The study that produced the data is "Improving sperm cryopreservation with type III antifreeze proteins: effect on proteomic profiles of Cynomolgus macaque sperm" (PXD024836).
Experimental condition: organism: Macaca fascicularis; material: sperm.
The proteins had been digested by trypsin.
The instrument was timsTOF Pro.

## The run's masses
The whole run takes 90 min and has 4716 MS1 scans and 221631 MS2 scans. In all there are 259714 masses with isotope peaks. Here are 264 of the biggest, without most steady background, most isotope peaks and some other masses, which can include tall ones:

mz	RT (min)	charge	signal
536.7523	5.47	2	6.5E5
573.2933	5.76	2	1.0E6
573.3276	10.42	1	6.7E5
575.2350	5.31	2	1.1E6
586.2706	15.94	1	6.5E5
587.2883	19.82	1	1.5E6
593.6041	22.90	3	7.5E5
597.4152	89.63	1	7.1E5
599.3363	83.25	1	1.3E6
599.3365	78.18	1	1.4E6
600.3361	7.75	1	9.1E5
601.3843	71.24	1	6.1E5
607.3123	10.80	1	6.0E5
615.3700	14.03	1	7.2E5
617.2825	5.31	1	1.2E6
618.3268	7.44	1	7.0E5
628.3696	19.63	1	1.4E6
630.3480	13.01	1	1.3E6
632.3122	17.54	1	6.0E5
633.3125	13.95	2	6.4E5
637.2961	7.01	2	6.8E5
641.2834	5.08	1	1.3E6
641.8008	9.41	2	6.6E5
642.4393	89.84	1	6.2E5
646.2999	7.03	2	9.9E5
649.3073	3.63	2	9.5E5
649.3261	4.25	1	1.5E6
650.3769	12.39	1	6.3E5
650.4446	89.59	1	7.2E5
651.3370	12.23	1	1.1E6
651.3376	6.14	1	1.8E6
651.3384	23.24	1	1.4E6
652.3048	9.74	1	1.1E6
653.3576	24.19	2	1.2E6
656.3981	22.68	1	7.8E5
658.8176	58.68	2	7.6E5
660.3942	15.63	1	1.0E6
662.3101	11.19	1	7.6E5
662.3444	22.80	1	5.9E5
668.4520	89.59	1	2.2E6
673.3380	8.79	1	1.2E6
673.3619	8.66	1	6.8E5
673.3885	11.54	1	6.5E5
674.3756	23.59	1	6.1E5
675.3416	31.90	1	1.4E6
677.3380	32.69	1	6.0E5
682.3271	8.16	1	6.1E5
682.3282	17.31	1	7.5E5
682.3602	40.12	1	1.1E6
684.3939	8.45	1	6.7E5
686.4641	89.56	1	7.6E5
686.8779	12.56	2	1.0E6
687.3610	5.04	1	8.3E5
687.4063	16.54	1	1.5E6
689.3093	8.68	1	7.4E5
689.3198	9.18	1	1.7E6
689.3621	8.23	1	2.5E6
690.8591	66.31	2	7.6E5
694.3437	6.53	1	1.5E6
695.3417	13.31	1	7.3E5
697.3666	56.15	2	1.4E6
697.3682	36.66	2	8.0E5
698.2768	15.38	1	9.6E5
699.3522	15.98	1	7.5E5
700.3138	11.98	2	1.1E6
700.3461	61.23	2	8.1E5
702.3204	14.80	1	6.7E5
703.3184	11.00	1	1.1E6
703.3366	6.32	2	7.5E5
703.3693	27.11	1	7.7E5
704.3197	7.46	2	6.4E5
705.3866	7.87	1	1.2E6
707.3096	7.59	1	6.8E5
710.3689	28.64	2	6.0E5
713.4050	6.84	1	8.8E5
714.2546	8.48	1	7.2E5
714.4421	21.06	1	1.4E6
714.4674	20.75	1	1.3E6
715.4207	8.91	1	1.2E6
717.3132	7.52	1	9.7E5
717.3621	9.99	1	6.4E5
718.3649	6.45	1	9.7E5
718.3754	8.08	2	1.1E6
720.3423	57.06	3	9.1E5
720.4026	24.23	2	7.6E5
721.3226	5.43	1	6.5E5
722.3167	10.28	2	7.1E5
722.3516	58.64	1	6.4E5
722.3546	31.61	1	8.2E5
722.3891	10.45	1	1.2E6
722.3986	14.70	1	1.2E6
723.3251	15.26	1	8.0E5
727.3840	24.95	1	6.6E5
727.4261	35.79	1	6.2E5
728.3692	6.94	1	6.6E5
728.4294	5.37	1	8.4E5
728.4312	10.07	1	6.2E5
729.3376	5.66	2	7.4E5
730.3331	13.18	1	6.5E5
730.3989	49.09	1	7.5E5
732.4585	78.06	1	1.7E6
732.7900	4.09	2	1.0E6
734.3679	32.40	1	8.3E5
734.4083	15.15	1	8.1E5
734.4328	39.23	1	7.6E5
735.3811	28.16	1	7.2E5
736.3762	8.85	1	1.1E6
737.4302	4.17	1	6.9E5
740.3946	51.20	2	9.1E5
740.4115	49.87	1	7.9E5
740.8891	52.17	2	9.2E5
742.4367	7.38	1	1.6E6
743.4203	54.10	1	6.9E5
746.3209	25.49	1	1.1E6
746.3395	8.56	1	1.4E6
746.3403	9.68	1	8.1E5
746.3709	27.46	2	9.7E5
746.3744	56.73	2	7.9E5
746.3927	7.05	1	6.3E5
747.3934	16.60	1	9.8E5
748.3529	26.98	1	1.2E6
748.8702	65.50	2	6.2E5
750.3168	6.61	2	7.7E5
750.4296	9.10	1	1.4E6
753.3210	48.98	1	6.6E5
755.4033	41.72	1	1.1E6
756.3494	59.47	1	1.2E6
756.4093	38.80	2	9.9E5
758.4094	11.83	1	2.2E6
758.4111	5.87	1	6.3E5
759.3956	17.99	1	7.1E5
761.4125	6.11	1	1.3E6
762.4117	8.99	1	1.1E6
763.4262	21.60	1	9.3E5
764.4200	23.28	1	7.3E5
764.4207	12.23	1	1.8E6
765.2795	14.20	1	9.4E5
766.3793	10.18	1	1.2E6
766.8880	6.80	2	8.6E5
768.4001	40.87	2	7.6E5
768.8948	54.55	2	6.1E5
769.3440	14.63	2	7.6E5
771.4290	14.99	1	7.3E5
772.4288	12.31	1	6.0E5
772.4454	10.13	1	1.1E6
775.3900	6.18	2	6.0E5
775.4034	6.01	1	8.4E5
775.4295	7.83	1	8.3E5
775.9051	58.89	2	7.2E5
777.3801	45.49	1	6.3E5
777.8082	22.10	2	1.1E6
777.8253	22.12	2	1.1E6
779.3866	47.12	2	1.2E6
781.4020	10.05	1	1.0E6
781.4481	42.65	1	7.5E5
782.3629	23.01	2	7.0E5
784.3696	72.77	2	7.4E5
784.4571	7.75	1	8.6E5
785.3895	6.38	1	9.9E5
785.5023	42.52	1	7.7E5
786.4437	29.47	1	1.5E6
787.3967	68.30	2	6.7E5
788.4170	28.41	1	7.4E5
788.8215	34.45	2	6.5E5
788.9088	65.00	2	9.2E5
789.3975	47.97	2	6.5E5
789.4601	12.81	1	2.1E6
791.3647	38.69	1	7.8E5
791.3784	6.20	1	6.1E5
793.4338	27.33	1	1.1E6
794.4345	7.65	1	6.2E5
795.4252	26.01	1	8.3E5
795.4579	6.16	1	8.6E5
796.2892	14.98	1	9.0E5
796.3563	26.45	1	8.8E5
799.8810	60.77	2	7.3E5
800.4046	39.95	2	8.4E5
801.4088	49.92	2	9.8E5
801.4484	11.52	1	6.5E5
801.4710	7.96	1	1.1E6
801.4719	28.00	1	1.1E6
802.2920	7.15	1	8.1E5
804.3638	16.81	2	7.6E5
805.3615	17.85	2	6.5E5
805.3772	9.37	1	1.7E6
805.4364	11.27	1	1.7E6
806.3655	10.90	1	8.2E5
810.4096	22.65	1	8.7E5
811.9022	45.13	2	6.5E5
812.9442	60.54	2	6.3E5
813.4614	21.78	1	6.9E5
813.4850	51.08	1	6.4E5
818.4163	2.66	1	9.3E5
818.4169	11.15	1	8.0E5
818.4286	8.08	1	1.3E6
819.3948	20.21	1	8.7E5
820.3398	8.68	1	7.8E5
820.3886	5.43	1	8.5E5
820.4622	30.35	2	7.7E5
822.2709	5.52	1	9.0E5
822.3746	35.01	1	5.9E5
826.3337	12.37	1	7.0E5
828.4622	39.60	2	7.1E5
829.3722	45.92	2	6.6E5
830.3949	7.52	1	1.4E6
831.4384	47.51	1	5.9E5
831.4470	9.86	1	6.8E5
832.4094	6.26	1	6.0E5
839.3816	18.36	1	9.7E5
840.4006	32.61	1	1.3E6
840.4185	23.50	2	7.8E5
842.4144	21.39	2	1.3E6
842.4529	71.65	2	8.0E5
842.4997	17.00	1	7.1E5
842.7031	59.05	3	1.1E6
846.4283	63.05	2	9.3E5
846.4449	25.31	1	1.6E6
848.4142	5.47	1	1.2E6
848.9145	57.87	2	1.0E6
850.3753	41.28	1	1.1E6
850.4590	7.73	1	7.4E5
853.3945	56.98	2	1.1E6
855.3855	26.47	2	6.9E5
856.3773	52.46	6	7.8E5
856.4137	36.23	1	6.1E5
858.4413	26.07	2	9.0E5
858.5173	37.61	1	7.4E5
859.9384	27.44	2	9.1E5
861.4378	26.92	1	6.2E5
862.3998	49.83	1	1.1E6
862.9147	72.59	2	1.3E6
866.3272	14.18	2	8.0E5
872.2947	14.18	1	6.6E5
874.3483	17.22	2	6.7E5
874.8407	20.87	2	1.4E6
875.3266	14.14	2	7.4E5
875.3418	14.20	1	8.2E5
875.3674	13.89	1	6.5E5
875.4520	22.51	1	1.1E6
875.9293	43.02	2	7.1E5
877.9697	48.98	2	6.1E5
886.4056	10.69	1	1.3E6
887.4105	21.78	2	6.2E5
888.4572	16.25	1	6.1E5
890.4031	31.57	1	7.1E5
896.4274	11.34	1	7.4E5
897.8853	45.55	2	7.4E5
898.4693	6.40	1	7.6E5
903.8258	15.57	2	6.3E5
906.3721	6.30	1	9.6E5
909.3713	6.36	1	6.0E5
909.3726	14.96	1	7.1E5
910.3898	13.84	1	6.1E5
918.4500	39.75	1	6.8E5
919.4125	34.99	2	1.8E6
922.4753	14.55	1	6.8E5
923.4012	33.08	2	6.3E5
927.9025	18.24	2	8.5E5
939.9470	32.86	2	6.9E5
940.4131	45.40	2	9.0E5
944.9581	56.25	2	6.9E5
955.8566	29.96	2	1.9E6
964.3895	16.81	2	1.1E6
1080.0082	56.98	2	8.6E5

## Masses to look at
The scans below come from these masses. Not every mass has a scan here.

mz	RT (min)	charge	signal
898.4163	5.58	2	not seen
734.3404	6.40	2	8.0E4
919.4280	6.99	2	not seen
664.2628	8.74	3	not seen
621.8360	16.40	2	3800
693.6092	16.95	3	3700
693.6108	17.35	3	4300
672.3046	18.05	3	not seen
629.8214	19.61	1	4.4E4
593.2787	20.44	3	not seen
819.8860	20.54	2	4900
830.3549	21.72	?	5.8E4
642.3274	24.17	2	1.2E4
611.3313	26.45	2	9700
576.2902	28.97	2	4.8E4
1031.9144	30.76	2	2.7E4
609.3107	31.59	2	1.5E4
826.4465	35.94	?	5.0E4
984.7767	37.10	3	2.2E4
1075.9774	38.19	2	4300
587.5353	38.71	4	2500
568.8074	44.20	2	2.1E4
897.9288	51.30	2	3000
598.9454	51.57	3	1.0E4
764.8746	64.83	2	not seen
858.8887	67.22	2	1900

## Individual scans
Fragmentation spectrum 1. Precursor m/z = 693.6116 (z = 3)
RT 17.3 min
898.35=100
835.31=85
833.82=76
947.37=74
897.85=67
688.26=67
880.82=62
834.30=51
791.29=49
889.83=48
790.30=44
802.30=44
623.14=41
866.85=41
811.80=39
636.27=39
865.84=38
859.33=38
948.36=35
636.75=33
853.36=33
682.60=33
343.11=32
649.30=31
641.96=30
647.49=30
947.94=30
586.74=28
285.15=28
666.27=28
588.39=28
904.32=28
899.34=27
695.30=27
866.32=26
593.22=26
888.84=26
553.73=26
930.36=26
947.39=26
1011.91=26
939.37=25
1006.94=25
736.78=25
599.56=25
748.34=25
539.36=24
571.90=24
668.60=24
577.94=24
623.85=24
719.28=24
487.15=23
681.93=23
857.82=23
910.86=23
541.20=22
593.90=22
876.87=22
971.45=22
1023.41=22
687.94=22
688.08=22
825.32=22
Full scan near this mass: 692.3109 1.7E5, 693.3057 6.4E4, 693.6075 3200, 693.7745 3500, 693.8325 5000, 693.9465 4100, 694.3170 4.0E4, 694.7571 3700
Possible peptides:
- GQVQSYM[Oxidation]EHHC[Carbamidomethyl]NNSTDR	low, 50%
Marked peaks: y12++ at 790.30 | y13++ at 833.82 | y14++ at 897.85 | y15++ at 947.39 | b3 at 285.15 | y13-NH3++ at 825.32 | y14-H2O++ at 888.84 | precursor-NH3+++ at 687.94 | y14++ 13C at 898.35

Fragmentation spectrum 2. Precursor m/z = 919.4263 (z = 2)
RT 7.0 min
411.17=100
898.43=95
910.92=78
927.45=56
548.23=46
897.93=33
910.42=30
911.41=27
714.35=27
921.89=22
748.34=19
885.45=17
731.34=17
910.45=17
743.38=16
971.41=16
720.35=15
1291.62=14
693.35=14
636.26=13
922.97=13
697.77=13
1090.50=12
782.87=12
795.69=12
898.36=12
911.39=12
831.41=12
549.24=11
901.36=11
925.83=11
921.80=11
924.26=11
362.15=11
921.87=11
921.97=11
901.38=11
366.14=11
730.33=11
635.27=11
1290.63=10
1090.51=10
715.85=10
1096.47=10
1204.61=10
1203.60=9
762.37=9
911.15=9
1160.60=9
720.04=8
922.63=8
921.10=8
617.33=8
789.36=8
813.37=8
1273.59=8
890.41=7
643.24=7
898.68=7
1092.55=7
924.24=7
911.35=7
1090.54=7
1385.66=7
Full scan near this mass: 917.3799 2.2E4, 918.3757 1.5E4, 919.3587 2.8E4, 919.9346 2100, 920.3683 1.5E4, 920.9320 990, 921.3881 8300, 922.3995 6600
Possible peptides:
- C[Carbamidomethyl]LHHSIYPSPGNK[Carbamyl]ER	medium, 70%
Marked peaks: y6 at 743.38 | y8 at 927.45 | y9 at 1090.51 | y10 at 1203.60 | y11 at 1290.63 | y12++ at 714.35 | y13++ at 782.87 | b3 at 411.17 | b4 at 548.23 | b5 at 635.27 | b6 at 748.34 | b7 at 911.41 | y7-NH3 at 813.37 | b6-H2O at 730.33 | precursor-H2O++ at 910.42 | precursor-NH3++ at 910.92 | int(HHS) at 362.15 | y10 13C at 1204.61

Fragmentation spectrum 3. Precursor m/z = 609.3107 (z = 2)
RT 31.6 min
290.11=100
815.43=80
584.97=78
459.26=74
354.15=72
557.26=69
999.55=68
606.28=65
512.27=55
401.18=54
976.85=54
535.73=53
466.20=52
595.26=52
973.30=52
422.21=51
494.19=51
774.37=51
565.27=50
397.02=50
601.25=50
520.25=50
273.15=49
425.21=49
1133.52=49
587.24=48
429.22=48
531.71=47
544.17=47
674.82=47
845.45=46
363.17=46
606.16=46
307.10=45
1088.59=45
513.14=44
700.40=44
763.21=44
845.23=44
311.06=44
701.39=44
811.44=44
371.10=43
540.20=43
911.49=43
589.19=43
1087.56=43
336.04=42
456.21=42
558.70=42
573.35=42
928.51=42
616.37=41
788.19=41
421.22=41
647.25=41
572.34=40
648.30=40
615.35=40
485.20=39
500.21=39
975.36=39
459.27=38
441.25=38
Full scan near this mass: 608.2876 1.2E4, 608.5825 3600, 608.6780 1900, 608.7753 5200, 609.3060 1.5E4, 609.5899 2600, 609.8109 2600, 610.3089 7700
Possible peptides:
- MSALDQIGQVR	fairly high, 90%
Marked peaks: y4 at 459.27 | y5 at 572.34 | y6 at 700.40 | y7 at 815.43 | y8 at 928.51 | y9 at 999.55 | b3 at 290.11 | y8-NH3 at 911.49 | b5-H2O at 500.21

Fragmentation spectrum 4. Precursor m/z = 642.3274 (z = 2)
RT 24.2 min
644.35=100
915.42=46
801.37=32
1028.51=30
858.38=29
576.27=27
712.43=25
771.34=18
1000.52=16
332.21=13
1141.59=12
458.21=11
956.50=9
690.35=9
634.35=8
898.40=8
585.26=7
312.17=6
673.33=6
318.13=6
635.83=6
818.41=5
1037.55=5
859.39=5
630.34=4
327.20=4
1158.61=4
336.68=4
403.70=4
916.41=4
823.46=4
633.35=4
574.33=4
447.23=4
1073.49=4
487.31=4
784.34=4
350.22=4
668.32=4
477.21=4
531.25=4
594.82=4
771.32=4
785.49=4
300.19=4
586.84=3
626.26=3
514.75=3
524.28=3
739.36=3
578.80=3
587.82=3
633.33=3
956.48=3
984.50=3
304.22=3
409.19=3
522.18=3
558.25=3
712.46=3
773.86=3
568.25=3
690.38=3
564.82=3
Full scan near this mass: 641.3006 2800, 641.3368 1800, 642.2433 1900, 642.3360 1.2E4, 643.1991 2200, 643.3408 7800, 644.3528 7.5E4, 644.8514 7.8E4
Possible peptides:
- IVNVSWSADHR	low, 60%
Marked peaks: y2 at 312.17 | y5 at 585.26 | y6 at 771.34 | y7 at 858.38 | b3 at 327.20 | y3-H2O at 409.19

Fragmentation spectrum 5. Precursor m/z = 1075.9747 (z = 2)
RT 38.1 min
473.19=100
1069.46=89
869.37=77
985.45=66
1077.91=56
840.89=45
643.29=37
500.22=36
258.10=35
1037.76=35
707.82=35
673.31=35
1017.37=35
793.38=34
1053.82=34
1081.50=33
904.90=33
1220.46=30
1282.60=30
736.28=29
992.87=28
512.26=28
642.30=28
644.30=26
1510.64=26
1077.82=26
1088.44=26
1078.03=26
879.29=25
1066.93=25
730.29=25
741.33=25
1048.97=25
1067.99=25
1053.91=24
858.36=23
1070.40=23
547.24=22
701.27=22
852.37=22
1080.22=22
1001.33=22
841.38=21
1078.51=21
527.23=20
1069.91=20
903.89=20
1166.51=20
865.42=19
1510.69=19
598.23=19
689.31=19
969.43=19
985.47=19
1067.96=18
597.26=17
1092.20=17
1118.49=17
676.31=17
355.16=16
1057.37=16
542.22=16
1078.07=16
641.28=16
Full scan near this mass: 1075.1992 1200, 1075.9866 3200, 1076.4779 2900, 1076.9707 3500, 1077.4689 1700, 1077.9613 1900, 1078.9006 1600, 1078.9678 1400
Possible peptides:
- GGTQEPAPMPAEPFDNTTYK	fairly high, 90%
Marked peaks: y4 at 512.26 | y6 at 741.33 | y8 at 985.47 | y11 at 1282.60 | y13 at 1510.69 | b5 at 473.19 | b7 at 641.28 | b9 at 869.37 | b12 at 1166.51 | b9-NH3 at 852.37

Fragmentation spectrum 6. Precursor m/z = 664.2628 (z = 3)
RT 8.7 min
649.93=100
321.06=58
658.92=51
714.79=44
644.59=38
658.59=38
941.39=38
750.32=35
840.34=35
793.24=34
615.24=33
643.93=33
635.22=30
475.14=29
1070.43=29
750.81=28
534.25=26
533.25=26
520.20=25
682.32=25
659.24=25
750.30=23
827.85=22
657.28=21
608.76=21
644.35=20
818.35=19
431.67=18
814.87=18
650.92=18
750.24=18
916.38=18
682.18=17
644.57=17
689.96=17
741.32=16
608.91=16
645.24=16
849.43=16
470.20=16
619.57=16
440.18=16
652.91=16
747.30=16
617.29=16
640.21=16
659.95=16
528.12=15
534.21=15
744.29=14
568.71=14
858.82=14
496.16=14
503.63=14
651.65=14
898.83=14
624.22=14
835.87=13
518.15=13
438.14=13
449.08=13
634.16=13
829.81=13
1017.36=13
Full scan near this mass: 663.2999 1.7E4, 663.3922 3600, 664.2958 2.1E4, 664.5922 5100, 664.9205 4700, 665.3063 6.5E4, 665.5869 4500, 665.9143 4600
Possible peptides:
- C[Carbamidomethyl]C[Carbamidomethyl]KADDK[Carbamyl]ETC[Carbamidomethyl]FAEEGK	low, 45%
- C[Carbamidomethyl]C[Carbamidomethyl]K[Carbamyl]ADDKETC[Carbamidomethyl]FAEEGK	low, 40%
The fragments leave the site open.
Marked peaks under the best match: y5 at 533.25 | y7 at 840.34 | y8 at 941.39 | y9 at 1070.43 | y14++ at 835.87 | b2 at 321.06 | b4 at 520.20 | b5 at 635.22 | b6 at 750.24 | b13++ at 829.81 | precursor-NH3+++ at 658.59 | precursor-NH3+++ 13C at 658.92

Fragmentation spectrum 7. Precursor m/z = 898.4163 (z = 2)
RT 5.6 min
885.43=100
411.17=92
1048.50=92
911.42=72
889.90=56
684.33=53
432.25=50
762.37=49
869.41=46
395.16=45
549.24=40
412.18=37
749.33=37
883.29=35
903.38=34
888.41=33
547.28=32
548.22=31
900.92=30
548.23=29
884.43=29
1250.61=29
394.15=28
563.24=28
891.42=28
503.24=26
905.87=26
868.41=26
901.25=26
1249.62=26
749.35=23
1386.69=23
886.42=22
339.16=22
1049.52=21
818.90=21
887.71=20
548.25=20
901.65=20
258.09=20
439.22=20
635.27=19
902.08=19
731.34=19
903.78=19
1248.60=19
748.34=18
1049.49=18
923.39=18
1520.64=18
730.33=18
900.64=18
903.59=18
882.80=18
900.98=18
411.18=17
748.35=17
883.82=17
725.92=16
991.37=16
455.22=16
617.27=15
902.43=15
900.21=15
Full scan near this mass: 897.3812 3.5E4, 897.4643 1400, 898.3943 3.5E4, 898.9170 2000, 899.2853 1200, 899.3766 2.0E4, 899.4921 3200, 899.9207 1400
Possible peptides:
- C[Carbamidomethyl]LHHSIYPSPGN[Deamidated]KER	high, 98%
Marked peaks: y3 at 432.25 | y4 at 547.28 | y8 at 885.43 | y9 at 1048.50 | y11 at 1248.60 | b3 at 411.18 | b4 at 548.23 | b5 at 635.27 | b6 at 748.35 | b7 at 911.42 | b9++ at 548.25 | y6-NH3 at 684.33 | y8-NH3 at 868.41 | b5-H2O at 617.27 | b6-H2O at 730.33 | precursor-NH3++ at 889.90

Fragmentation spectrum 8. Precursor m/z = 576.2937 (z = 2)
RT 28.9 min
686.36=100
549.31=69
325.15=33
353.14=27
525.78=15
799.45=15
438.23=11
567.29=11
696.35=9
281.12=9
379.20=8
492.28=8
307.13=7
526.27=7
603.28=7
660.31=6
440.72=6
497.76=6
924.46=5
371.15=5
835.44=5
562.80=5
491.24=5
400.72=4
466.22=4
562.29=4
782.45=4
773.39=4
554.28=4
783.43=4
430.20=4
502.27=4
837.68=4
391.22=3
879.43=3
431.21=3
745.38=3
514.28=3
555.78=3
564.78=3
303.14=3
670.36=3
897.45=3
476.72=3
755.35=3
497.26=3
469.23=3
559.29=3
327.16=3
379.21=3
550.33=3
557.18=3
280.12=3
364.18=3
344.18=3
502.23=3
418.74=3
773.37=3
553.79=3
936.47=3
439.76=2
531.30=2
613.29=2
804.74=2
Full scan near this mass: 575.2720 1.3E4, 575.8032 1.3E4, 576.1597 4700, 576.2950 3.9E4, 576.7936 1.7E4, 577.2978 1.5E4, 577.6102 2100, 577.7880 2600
Possible peptides:
- TGPN[Ammonia-loss]LHGLFGR	medium, 75%
Marked peaks: y3 at 379.21 | y4 at 492.28 | y5 at 549.31 | y6 at 686.36 | y7 at 799.45 | y9++ at 497.26 | y10++ at 525.78 | b4 at 353.14 | b5 at 466.22 | b6 at 603.28 | b7 at 660.31 | b8 at 773.39 | y8-NH3 at 879.43 | a4 at 325.15 | a5 at 438.23 | precursor-H2O++ at 567.29

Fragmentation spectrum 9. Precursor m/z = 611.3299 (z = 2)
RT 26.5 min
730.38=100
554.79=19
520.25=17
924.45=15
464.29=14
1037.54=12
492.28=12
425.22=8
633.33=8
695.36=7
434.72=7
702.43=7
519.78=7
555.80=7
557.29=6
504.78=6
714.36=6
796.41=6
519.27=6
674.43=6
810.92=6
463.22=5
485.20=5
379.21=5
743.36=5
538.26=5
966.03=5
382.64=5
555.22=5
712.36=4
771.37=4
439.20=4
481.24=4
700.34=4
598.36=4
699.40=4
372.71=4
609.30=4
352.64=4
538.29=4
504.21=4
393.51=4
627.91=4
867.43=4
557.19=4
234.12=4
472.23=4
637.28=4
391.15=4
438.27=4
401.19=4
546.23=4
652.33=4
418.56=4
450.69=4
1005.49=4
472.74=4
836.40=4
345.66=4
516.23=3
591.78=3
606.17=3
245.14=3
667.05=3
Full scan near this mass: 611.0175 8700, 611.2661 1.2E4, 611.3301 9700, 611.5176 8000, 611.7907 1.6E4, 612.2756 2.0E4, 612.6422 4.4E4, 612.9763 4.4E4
Possible peptides:
- IALGHPLGGSGSR	high, 99%
Marked peaks: y5 at 463.22 | y6 at 520.25 | y7 at 633.33 | y8 at 730.38 | y9 at 867.43 | y10 at 924.45 | y11 at 1037.54 | y11++ at 519.27 | y12++ at 554.79 | b5 at 492.28 | b7 at 702.43 | y8-H2O at 712.36 | y9-H2O++ at 425.22 | a5 at 464.29 | a7 at 674.43 | int(ALGH) at 379.21 | y11++ 13C at 519.78

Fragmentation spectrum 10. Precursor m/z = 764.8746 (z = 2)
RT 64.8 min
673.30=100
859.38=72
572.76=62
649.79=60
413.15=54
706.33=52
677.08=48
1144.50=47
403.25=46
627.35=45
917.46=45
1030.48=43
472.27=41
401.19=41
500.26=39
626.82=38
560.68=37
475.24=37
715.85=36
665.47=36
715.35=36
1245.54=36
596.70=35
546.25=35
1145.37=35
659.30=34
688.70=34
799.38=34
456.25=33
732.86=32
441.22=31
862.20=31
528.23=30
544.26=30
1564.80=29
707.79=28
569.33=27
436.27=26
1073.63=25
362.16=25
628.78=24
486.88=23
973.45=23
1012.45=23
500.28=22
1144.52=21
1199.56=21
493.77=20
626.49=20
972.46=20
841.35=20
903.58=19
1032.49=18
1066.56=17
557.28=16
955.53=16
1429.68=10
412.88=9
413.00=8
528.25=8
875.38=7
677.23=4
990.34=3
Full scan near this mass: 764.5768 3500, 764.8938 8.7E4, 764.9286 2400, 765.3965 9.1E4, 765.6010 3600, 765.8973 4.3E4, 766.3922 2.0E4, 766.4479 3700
Possible peptides:
- VLATDGLWETMHR	high, 99%
Marked peaks: y4 at 544.26 | y5 at 673.30 | y6 at 859.38 | y7 at 972.46 | y9 at 1144.52 | y9++ at 572.76 | y10 at 1245.54 | y12 at 1429.68 | y12++ at 715.35 | b5 at 500.28 | b6 at 557.28 | y8-NH3 at 1012.45 | y11-H2O++ at 649.79 | y12-H2O++ at 706.33 | b11-H2O at 1199.56 | a5 at 472.27 | y12++ 13C at 715.85

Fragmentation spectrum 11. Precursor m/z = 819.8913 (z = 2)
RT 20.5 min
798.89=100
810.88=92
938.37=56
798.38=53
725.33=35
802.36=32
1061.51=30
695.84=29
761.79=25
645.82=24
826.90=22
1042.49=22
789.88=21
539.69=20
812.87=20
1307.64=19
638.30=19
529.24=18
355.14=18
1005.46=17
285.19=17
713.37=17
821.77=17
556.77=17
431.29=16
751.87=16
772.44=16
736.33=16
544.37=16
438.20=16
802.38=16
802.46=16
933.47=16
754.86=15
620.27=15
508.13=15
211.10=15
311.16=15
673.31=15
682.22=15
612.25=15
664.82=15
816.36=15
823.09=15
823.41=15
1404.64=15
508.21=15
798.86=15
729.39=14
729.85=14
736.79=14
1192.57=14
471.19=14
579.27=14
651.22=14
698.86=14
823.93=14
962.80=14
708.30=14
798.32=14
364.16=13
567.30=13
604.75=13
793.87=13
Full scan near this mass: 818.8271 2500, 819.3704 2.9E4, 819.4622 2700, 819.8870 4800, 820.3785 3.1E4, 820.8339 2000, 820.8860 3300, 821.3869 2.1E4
Possible peptides: unidentified

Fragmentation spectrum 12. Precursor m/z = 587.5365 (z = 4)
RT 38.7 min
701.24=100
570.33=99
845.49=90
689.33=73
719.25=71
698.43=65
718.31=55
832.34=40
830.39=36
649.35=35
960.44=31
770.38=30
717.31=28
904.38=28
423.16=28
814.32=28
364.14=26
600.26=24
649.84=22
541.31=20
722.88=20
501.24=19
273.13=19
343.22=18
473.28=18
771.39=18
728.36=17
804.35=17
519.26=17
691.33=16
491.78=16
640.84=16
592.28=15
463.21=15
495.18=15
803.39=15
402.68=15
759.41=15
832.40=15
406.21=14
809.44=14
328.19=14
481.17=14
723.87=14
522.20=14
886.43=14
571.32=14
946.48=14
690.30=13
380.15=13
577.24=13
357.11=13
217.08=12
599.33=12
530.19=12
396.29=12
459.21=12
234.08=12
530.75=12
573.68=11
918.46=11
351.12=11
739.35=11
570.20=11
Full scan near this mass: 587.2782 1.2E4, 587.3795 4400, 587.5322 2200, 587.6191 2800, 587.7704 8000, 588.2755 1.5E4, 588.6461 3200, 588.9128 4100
Possible peptides:
- ESSHYDLAFTDVHFKPGQIR	high, 99%
Marked peaks: y4 at 473.28 | y5 at 570.33 | y6 at 698.43 | y7 at 845.49 | y8++ at 491.78 | y8+++ at 328.19 | y9++ at 541.31 | y11++ at 649.35 | y12++ at 722.88 | b2 at 217.08 | b6 at 719.25 | b7 at 832.34 | y11-NH3++ at 640.84 | b4-H2O at 423.16 | b6-H2O at 701.24 | b6-H2O++ at 351.12 | b7-H2O at 814.32 | a7 at 804.35 | int(FTD) at 364.14

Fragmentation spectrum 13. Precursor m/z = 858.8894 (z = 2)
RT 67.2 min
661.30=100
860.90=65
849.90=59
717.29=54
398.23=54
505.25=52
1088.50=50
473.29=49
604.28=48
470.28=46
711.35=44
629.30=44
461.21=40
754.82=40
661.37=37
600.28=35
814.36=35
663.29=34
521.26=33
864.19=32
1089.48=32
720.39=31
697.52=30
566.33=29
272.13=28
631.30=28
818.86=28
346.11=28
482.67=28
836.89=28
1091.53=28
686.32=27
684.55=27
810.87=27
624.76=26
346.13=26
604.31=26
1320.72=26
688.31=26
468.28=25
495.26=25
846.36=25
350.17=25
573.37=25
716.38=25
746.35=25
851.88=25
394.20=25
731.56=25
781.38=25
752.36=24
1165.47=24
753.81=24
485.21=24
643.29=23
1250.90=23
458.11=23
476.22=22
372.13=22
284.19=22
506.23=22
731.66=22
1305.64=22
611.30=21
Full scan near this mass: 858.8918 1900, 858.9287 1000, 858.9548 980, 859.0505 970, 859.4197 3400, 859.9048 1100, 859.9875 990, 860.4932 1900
Possible peptides:
- VLANAC[Carbamidomethyl]GPC[Carbamidomethyl]IGQWDR	high, 99%
Marked peaks: y3 at 476.22 | y4 at 604.28 | y5 at 661.30 | y9 at 1088.50 | y10++ at 624.76 | y12++ at 717.29 | b3 at 284.19 | b4 at 398.23 | b6 at 629.30 | b7 at 686.32 | y2-H2O at 272.13 | y5-H2O at 643.29 | b6-H2O at 611.30 | precursor-H2O++ at 849.90

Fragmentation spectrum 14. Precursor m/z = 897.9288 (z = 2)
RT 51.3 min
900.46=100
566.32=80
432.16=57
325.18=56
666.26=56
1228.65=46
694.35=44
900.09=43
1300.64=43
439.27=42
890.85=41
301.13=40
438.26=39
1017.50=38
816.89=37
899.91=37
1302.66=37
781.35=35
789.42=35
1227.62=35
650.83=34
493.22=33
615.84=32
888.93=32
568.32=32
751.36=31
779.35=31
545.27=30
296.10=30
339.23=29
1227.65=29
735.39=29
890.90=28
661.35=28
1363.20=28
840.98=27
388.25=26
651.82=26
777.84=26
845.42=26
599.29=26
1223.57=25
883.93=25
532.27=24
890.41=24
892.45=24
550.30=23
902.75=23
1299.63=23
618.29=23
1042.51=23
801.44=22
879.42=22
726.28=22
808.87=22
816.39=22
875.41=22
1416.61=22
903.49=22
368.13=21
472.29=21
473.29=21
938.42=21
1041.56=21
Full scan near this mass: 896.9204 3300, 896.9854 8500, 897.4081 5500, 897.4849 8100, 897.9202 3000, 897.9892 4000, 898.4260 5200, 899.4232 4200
Possible peptides:
- YHMAYLTDAAWSPIR	low, 45%
Marked peaks: y4 at 472.29 | y14++ at 816.39 | b2 at 301.13 | b3 at 432.16 | b5 at 666.26 | b6 at 779.35 | a6 at 751.36 | precursor-H2O++ at 888.93 | y14++ 13C at 816.89

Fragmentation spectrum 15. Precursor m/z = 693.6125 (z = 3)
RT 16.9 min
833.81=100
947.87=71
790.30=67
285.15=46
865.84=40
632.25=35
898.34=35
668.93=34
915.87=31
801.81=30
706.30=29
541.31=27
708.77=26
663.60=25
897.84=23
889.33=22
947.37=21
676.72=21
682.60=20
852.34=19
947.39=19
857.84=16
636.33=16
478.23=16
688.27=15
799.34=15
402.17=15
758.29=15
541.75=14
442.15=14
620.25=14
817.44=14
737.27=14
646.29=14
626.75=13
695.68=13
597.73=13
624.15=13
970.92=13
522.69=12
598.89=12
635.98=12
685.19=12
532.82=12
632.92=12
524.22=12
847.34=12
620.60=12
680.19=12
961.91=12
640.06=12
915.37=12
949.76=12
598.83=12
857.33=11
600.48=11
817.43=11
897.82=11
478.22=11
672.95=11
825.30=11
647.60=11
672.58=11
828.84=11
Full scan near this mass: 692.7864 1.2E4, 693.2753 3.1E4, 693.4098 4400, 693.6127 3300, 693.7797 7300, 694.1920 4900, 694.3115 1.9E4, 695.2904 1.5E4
Possible peptides:
- GQVQSYM[Oxidation]EHHC[Carbamidomethyl]NNSTDR	fairly high, 85%
Marked peaks: y4 at 478.23 | y6 at 706.30 | y11++ at 708.77 | y12++ at 790.30 | y13++ at 833.81 | y14++ at 897.84 | y15++ at 947.39 | b3 at 285.15 | y10-NH3++ at 626.75 | y13-CH4SO++ at 801.81 | y13-NH3++ at 825.30 | y14-CH4SO++ at 865.84 | y14-NH3++ at 889.33 | y15-CH4SO++ at 915.37 | b6-NH3 at 646.29 | y14++ 13C at 898.34

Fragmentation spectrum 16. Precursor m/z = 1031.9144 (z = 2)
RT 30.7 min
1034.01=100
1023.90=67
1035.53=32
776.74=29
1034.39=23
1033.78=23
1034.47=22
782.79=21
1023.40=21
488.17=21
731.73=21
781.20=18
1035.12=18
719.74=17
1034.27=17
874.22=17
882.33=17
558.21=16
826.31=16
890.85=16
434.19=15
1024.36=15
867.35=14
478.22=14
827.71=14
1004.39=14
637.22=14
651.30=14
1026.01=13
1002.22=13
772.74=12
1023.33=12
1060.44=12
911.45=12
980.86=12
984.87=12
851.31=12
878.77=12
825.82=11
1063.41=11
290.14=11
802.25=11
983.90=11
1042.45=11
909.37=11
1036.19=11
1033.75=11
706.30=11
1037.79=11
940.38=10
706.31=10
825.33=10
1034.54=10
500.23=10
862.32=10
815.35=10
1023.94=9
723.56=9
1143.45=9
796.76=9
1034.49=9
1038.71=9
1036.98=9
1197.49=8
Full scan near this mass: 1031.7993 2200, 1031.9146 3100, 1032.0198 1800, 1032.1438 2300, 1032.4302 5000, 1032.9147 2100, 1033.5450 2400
Relative to scan 15, the neutral mass is about 16.00 Da lighter. Shared peaks include that scan's y4 and y6. Moved by the same mass, divided by the ion's charge: scan 15's y13++ to 825.82.
Possible peptides:
- GQVQSYMEHHC[Carbamidomethyl]NNSTDR	medium, 70%
Marked peaks: y2 at 290.14 | y4 at 478.22 | y6 at 706.31 | y13++ at 825.82 | b5 at 500.23 | b9 at 1060.44 | b10 at 1197.49 | b9-H2O at 1042.45 | precursor-NH3++ at 1023.40

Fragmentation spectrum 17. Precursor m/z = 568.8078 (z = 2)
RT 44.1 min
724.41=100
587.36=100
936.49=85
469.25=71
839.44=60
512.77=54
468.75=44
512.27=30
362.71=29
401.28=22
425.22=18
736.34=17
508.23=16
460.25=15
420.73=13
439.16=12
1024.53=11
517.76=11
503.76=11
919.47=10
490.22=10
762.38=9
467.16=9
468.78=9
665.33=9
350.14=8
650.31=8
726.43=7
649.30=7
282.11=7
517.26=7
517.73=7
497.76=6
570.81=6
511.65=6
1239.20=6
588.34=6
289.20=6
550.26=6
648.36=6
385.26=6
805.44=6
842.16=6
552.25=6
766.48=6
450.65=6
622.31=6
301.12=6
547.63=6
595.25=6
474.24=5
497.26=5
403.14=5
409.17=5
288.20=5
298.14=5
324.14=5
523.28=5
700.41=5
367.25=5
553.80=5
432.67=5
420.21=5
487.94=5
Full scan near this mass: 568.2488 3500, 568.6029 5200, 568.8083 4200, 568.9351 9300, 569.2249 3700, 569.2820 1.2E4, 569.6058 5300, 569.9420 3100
Possible peptides:
- LSPDHWILR	high, 99%
Marked peaks: y2 at 288.20 | y3 at 401.28 | y4 at 587.36 | y5 at 724.41 | y5++ at 362.71 | y6 at 839.44 | y7 at 936.49 | y7++ at 468.75 | y8++ at 512.27 | b5 at 550.26 | b6 at 736.34 | b7++ at 425.22 | y7-NH3 at 919.47 | y8-NH3++ at 503.76 | int(DHWI) at 552.25

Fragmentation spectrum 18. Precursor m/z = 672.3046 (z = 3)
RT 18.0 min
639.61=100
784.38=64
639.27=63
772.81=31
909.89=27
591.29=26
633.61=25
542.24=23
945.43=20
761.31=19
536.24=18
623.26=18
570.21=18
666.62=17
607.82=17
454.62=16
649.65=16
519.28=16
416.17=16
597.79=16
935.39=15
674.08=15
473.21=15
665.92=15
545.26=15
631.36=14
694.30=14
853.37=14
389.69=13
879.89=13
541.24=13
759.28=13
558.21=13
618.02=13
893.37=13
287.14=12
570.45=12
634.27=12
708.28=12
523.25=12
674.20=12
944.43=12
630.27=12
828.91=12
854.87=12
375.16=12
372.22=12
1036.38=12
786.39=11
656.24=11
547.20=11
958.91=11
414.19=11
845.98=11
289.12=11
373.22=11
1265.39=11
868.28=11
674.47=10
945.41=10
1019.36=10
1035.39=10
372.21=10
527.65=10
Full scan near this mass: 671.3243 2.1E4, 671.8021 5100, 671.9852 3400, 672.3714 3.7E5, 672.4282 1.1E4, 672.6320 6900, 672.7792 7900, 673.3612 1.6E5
Possible peptides:
- VPNYTSGSQHC[Carbamidomethyl]PWEPQK	fairly high, 90%
Marked peaks: y3 at 372.22 | y6 at 784.38 | y7 at 944.43 | y8++ at 541.24 | y15++ at 909.89 | y16+++ at 639.27 | b10++ at 536.24 | precursor-NH3+++ at 666.62 | y16+++ 13C at 639.61

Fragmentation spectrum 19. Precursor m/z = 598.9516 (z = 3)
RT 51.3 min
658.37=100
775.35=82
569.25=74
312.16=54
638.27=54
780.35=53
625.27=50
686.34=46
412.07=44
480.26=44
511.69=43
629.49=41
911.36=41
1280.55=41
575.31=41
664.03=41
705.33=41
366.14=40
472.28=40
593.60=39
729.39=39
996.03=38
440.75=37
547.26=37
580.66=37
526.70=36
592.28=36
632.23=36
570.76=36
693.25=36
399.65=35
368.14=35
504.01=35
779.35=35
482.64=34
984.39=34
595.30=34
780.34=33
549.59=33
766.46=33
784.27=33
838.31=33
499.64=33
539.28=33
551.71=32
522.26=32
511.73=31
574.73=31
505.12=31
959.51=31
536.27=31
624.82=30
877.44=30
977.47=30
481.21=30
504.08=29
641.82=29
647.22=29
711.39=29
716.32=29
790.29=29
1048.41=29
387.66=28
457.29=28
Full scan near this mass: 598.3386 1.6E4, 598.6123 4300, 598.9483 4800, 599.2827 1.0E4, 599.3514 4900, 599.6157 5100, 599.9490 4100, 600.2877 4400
Possible peptides:
- YHMAYLTDAAWSPIR	low, 55%
Marked peaks: y4 at 472.28 | y5 at 658.37 | y6 at 729.39 | b6 at 779.35 | b10++ at 569.25 | y6-H2O at 711.39

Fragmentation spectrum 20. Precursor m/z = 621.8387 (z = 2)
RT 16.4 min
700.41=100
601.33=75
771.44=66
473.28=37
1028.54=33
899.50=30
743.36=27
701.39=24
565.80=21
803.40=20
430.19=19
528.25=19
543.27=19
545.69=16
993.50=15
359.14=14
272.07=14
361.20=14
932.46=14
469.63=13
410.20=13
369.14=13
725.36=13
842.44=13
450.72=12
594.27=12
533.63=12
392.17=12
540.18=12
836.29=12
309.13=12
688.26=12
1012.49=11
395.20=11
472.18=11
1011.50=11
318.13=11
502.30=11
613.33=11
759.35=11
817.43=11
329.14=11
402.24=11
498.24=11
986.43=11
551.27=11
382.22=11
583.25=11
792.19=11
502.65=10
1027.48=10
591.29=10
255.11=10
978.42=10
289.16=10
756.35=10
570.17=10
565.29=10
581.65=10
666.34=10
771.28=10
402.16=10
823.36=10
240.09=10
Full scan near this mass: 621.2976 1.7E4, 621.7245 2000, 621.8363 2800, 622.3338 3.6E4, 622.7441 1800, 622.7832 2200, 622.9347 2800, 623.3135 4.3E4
Possible peptides:
- LTEQAVQAINR	high, 99%
Marked peaks: y2 at 289.16 | y3 at 402.24 | y4 at 473.28 | y5 at 601.33 | y6 at 700.41 | y7 at 771.44 | y8 at 899.50 | y9 at 1028.54 | y10++ at 565.29 | b5 at 543.27 | y9-NH3 at 1011.50 | precursor-NH3++ at 613.33 | int(EQA) at 329.14 | int(TEQA) at 430.19 | y9-NH3 13C at 1012.49

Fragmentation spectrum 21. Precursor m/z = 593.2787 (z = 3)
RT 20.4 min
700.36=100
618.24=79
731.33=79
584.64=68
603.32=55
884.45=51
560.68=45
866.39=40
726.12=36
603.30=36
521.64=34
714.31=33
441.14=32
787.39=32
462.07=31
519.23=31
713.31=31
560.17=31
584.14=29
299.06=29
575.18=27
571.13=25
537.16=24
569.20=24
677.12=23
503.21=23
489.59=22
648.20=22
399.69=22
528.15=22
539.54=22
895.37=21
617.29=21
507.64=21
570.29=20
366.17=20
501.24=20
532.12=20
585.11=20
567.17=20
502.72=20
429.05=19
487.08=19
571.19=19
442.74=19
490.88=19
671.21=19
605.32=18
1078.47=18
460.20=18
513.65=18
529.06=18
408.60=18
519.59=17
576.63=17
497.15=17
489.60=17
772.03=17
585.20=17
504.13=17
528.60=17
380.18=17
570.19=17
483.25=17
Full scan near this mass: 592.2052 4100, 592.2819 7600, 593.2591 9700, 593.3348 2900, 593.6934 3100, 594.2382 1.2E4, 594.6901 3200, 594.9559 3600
Possible peptides:
- C[Pyro-carbamidomethyl]LHHSIYPSPGNKER	very low, 35%
Marked peaks: y5 at 603.32 | y6 at 700.36 | y7 at 787.39 | y8 at 884.45 | y8++ at 442.74 | b5 at 618.24 | b6 at 731.33 | b6++ at 366.17 | b9 at 1078.47 | b6-H2O at 713.31 | int(HSIY) at 501.24

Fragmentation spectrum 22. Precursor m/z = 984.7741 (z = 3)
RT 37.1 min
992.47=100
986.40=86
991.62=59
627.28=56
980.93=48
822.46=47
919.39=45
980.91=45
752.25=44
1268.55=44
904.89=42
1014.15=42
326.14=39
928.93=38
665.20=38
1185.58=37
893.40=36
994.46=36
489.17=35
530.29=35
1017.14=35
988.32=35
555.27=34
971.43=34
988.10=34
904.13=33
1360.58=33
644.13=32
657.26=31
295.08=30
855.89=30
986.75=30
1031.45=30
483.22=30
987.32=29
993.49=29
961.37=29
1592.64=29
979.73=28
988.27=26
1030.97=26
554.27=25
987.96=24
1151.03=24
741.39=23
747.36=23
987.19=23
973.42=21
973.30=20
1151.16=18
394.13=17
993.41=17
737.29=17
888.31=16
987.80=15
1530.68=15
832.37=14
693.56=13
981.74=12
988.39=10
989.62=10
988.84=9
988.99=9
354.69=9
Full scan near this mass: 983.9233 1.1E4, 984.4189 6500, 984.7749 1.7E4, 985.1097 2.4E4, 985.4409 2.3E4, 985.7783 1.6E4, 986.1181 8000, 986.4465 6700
Possible peptides:
- HVN[Deamidated]GQDQIVPGLYAC[Carbamidomethyl]GEAAC[Carbamidomethyl]ASVHGANR	medium, 80%
- HVNGQ[Deamidated]DQIVPGLYAC[Carbamidomethyl]GEAAC[Carbamidomethyl]ASVHGANR	very low, 5%
The fragments leave the site open.
Marked peaks under the best match: y5 at 554.27 | y9 at 971.43 | y19++ at 980.93 | y22++ at 1151.03 | b8 at 893.40 | b9 at 992.47 | b14++ at 747.36 | b16++ at 855.89 | b24++ at 1268.55

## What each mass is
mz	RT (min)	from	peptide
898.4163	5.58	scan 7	C[Carbamidomethyl]LHHSIYPSPGN[Deamidated]KER
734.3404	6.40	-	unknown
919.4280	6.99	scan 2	C[Carbamidomethyl]LHHSIYPSPGNK[Carbamyl]ER (uncertain)
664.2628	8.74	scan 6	C[Carbamidomethyl]C[Carbamidomethyl]KADDK[Carbamyl]ETC[Carbamidomethyl]FAEEGK (site uncertain)
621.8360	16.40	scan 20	LTEQAVQAINR
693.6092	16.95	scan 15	GQVQSYM[Oxidation]EHHC[Carbamidomethyl]NNSTDR
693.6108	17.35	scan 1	GQVQSYM[Oxidation]EHHC[Carbamidomethyl]NNSTDR (uncertain)
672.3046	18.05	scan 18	VPNYTSGSQHC[Carbamidomethyl]PWEPQK
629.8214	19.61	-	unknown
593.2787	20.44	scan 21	C[Pyro-carbamidomethyl]LHHSIYPSPGNKER (only a guess)
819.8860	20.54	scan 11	unknown
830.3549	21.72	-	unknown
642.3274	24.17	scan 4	IVNVSWSADHR (uncertain)
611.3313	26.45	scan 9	IALGHPLGGSGSR
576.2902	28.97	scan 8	TGPN[Ammonia-loss]LHGLFGR (uncertain)
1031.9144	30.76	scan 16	GQVQSYMEHHC[Carbamidomethyl]NNSTDR (uncertain)
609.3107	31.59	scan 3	MSALDQIGQVR
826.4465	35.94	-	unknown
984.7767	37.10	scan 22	HVN[Deamidated]GQDQIVPGLYAC[Carbamidomethyl]GEAAC[Carbamidomethyl]ASVHGANR (site uncertain)
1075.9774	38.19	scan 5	GGTQEPAPMPAEPFDNTTYK
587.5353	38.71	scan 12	ESSHYDLAFTDVHFKPGQIR
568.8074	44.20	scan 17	LSPDHWILR
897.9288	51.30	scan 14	YHMAYLTDAAWSPIR (only a guess)
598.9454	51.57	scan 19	YHMAYLTDAAWSPIR (uncertain)
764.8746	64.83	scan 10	VLATDGLWETMHR
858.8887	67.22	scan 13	VLANAC[Carbamidomethyl]GPC[Carbamidomethyl]IGQWDR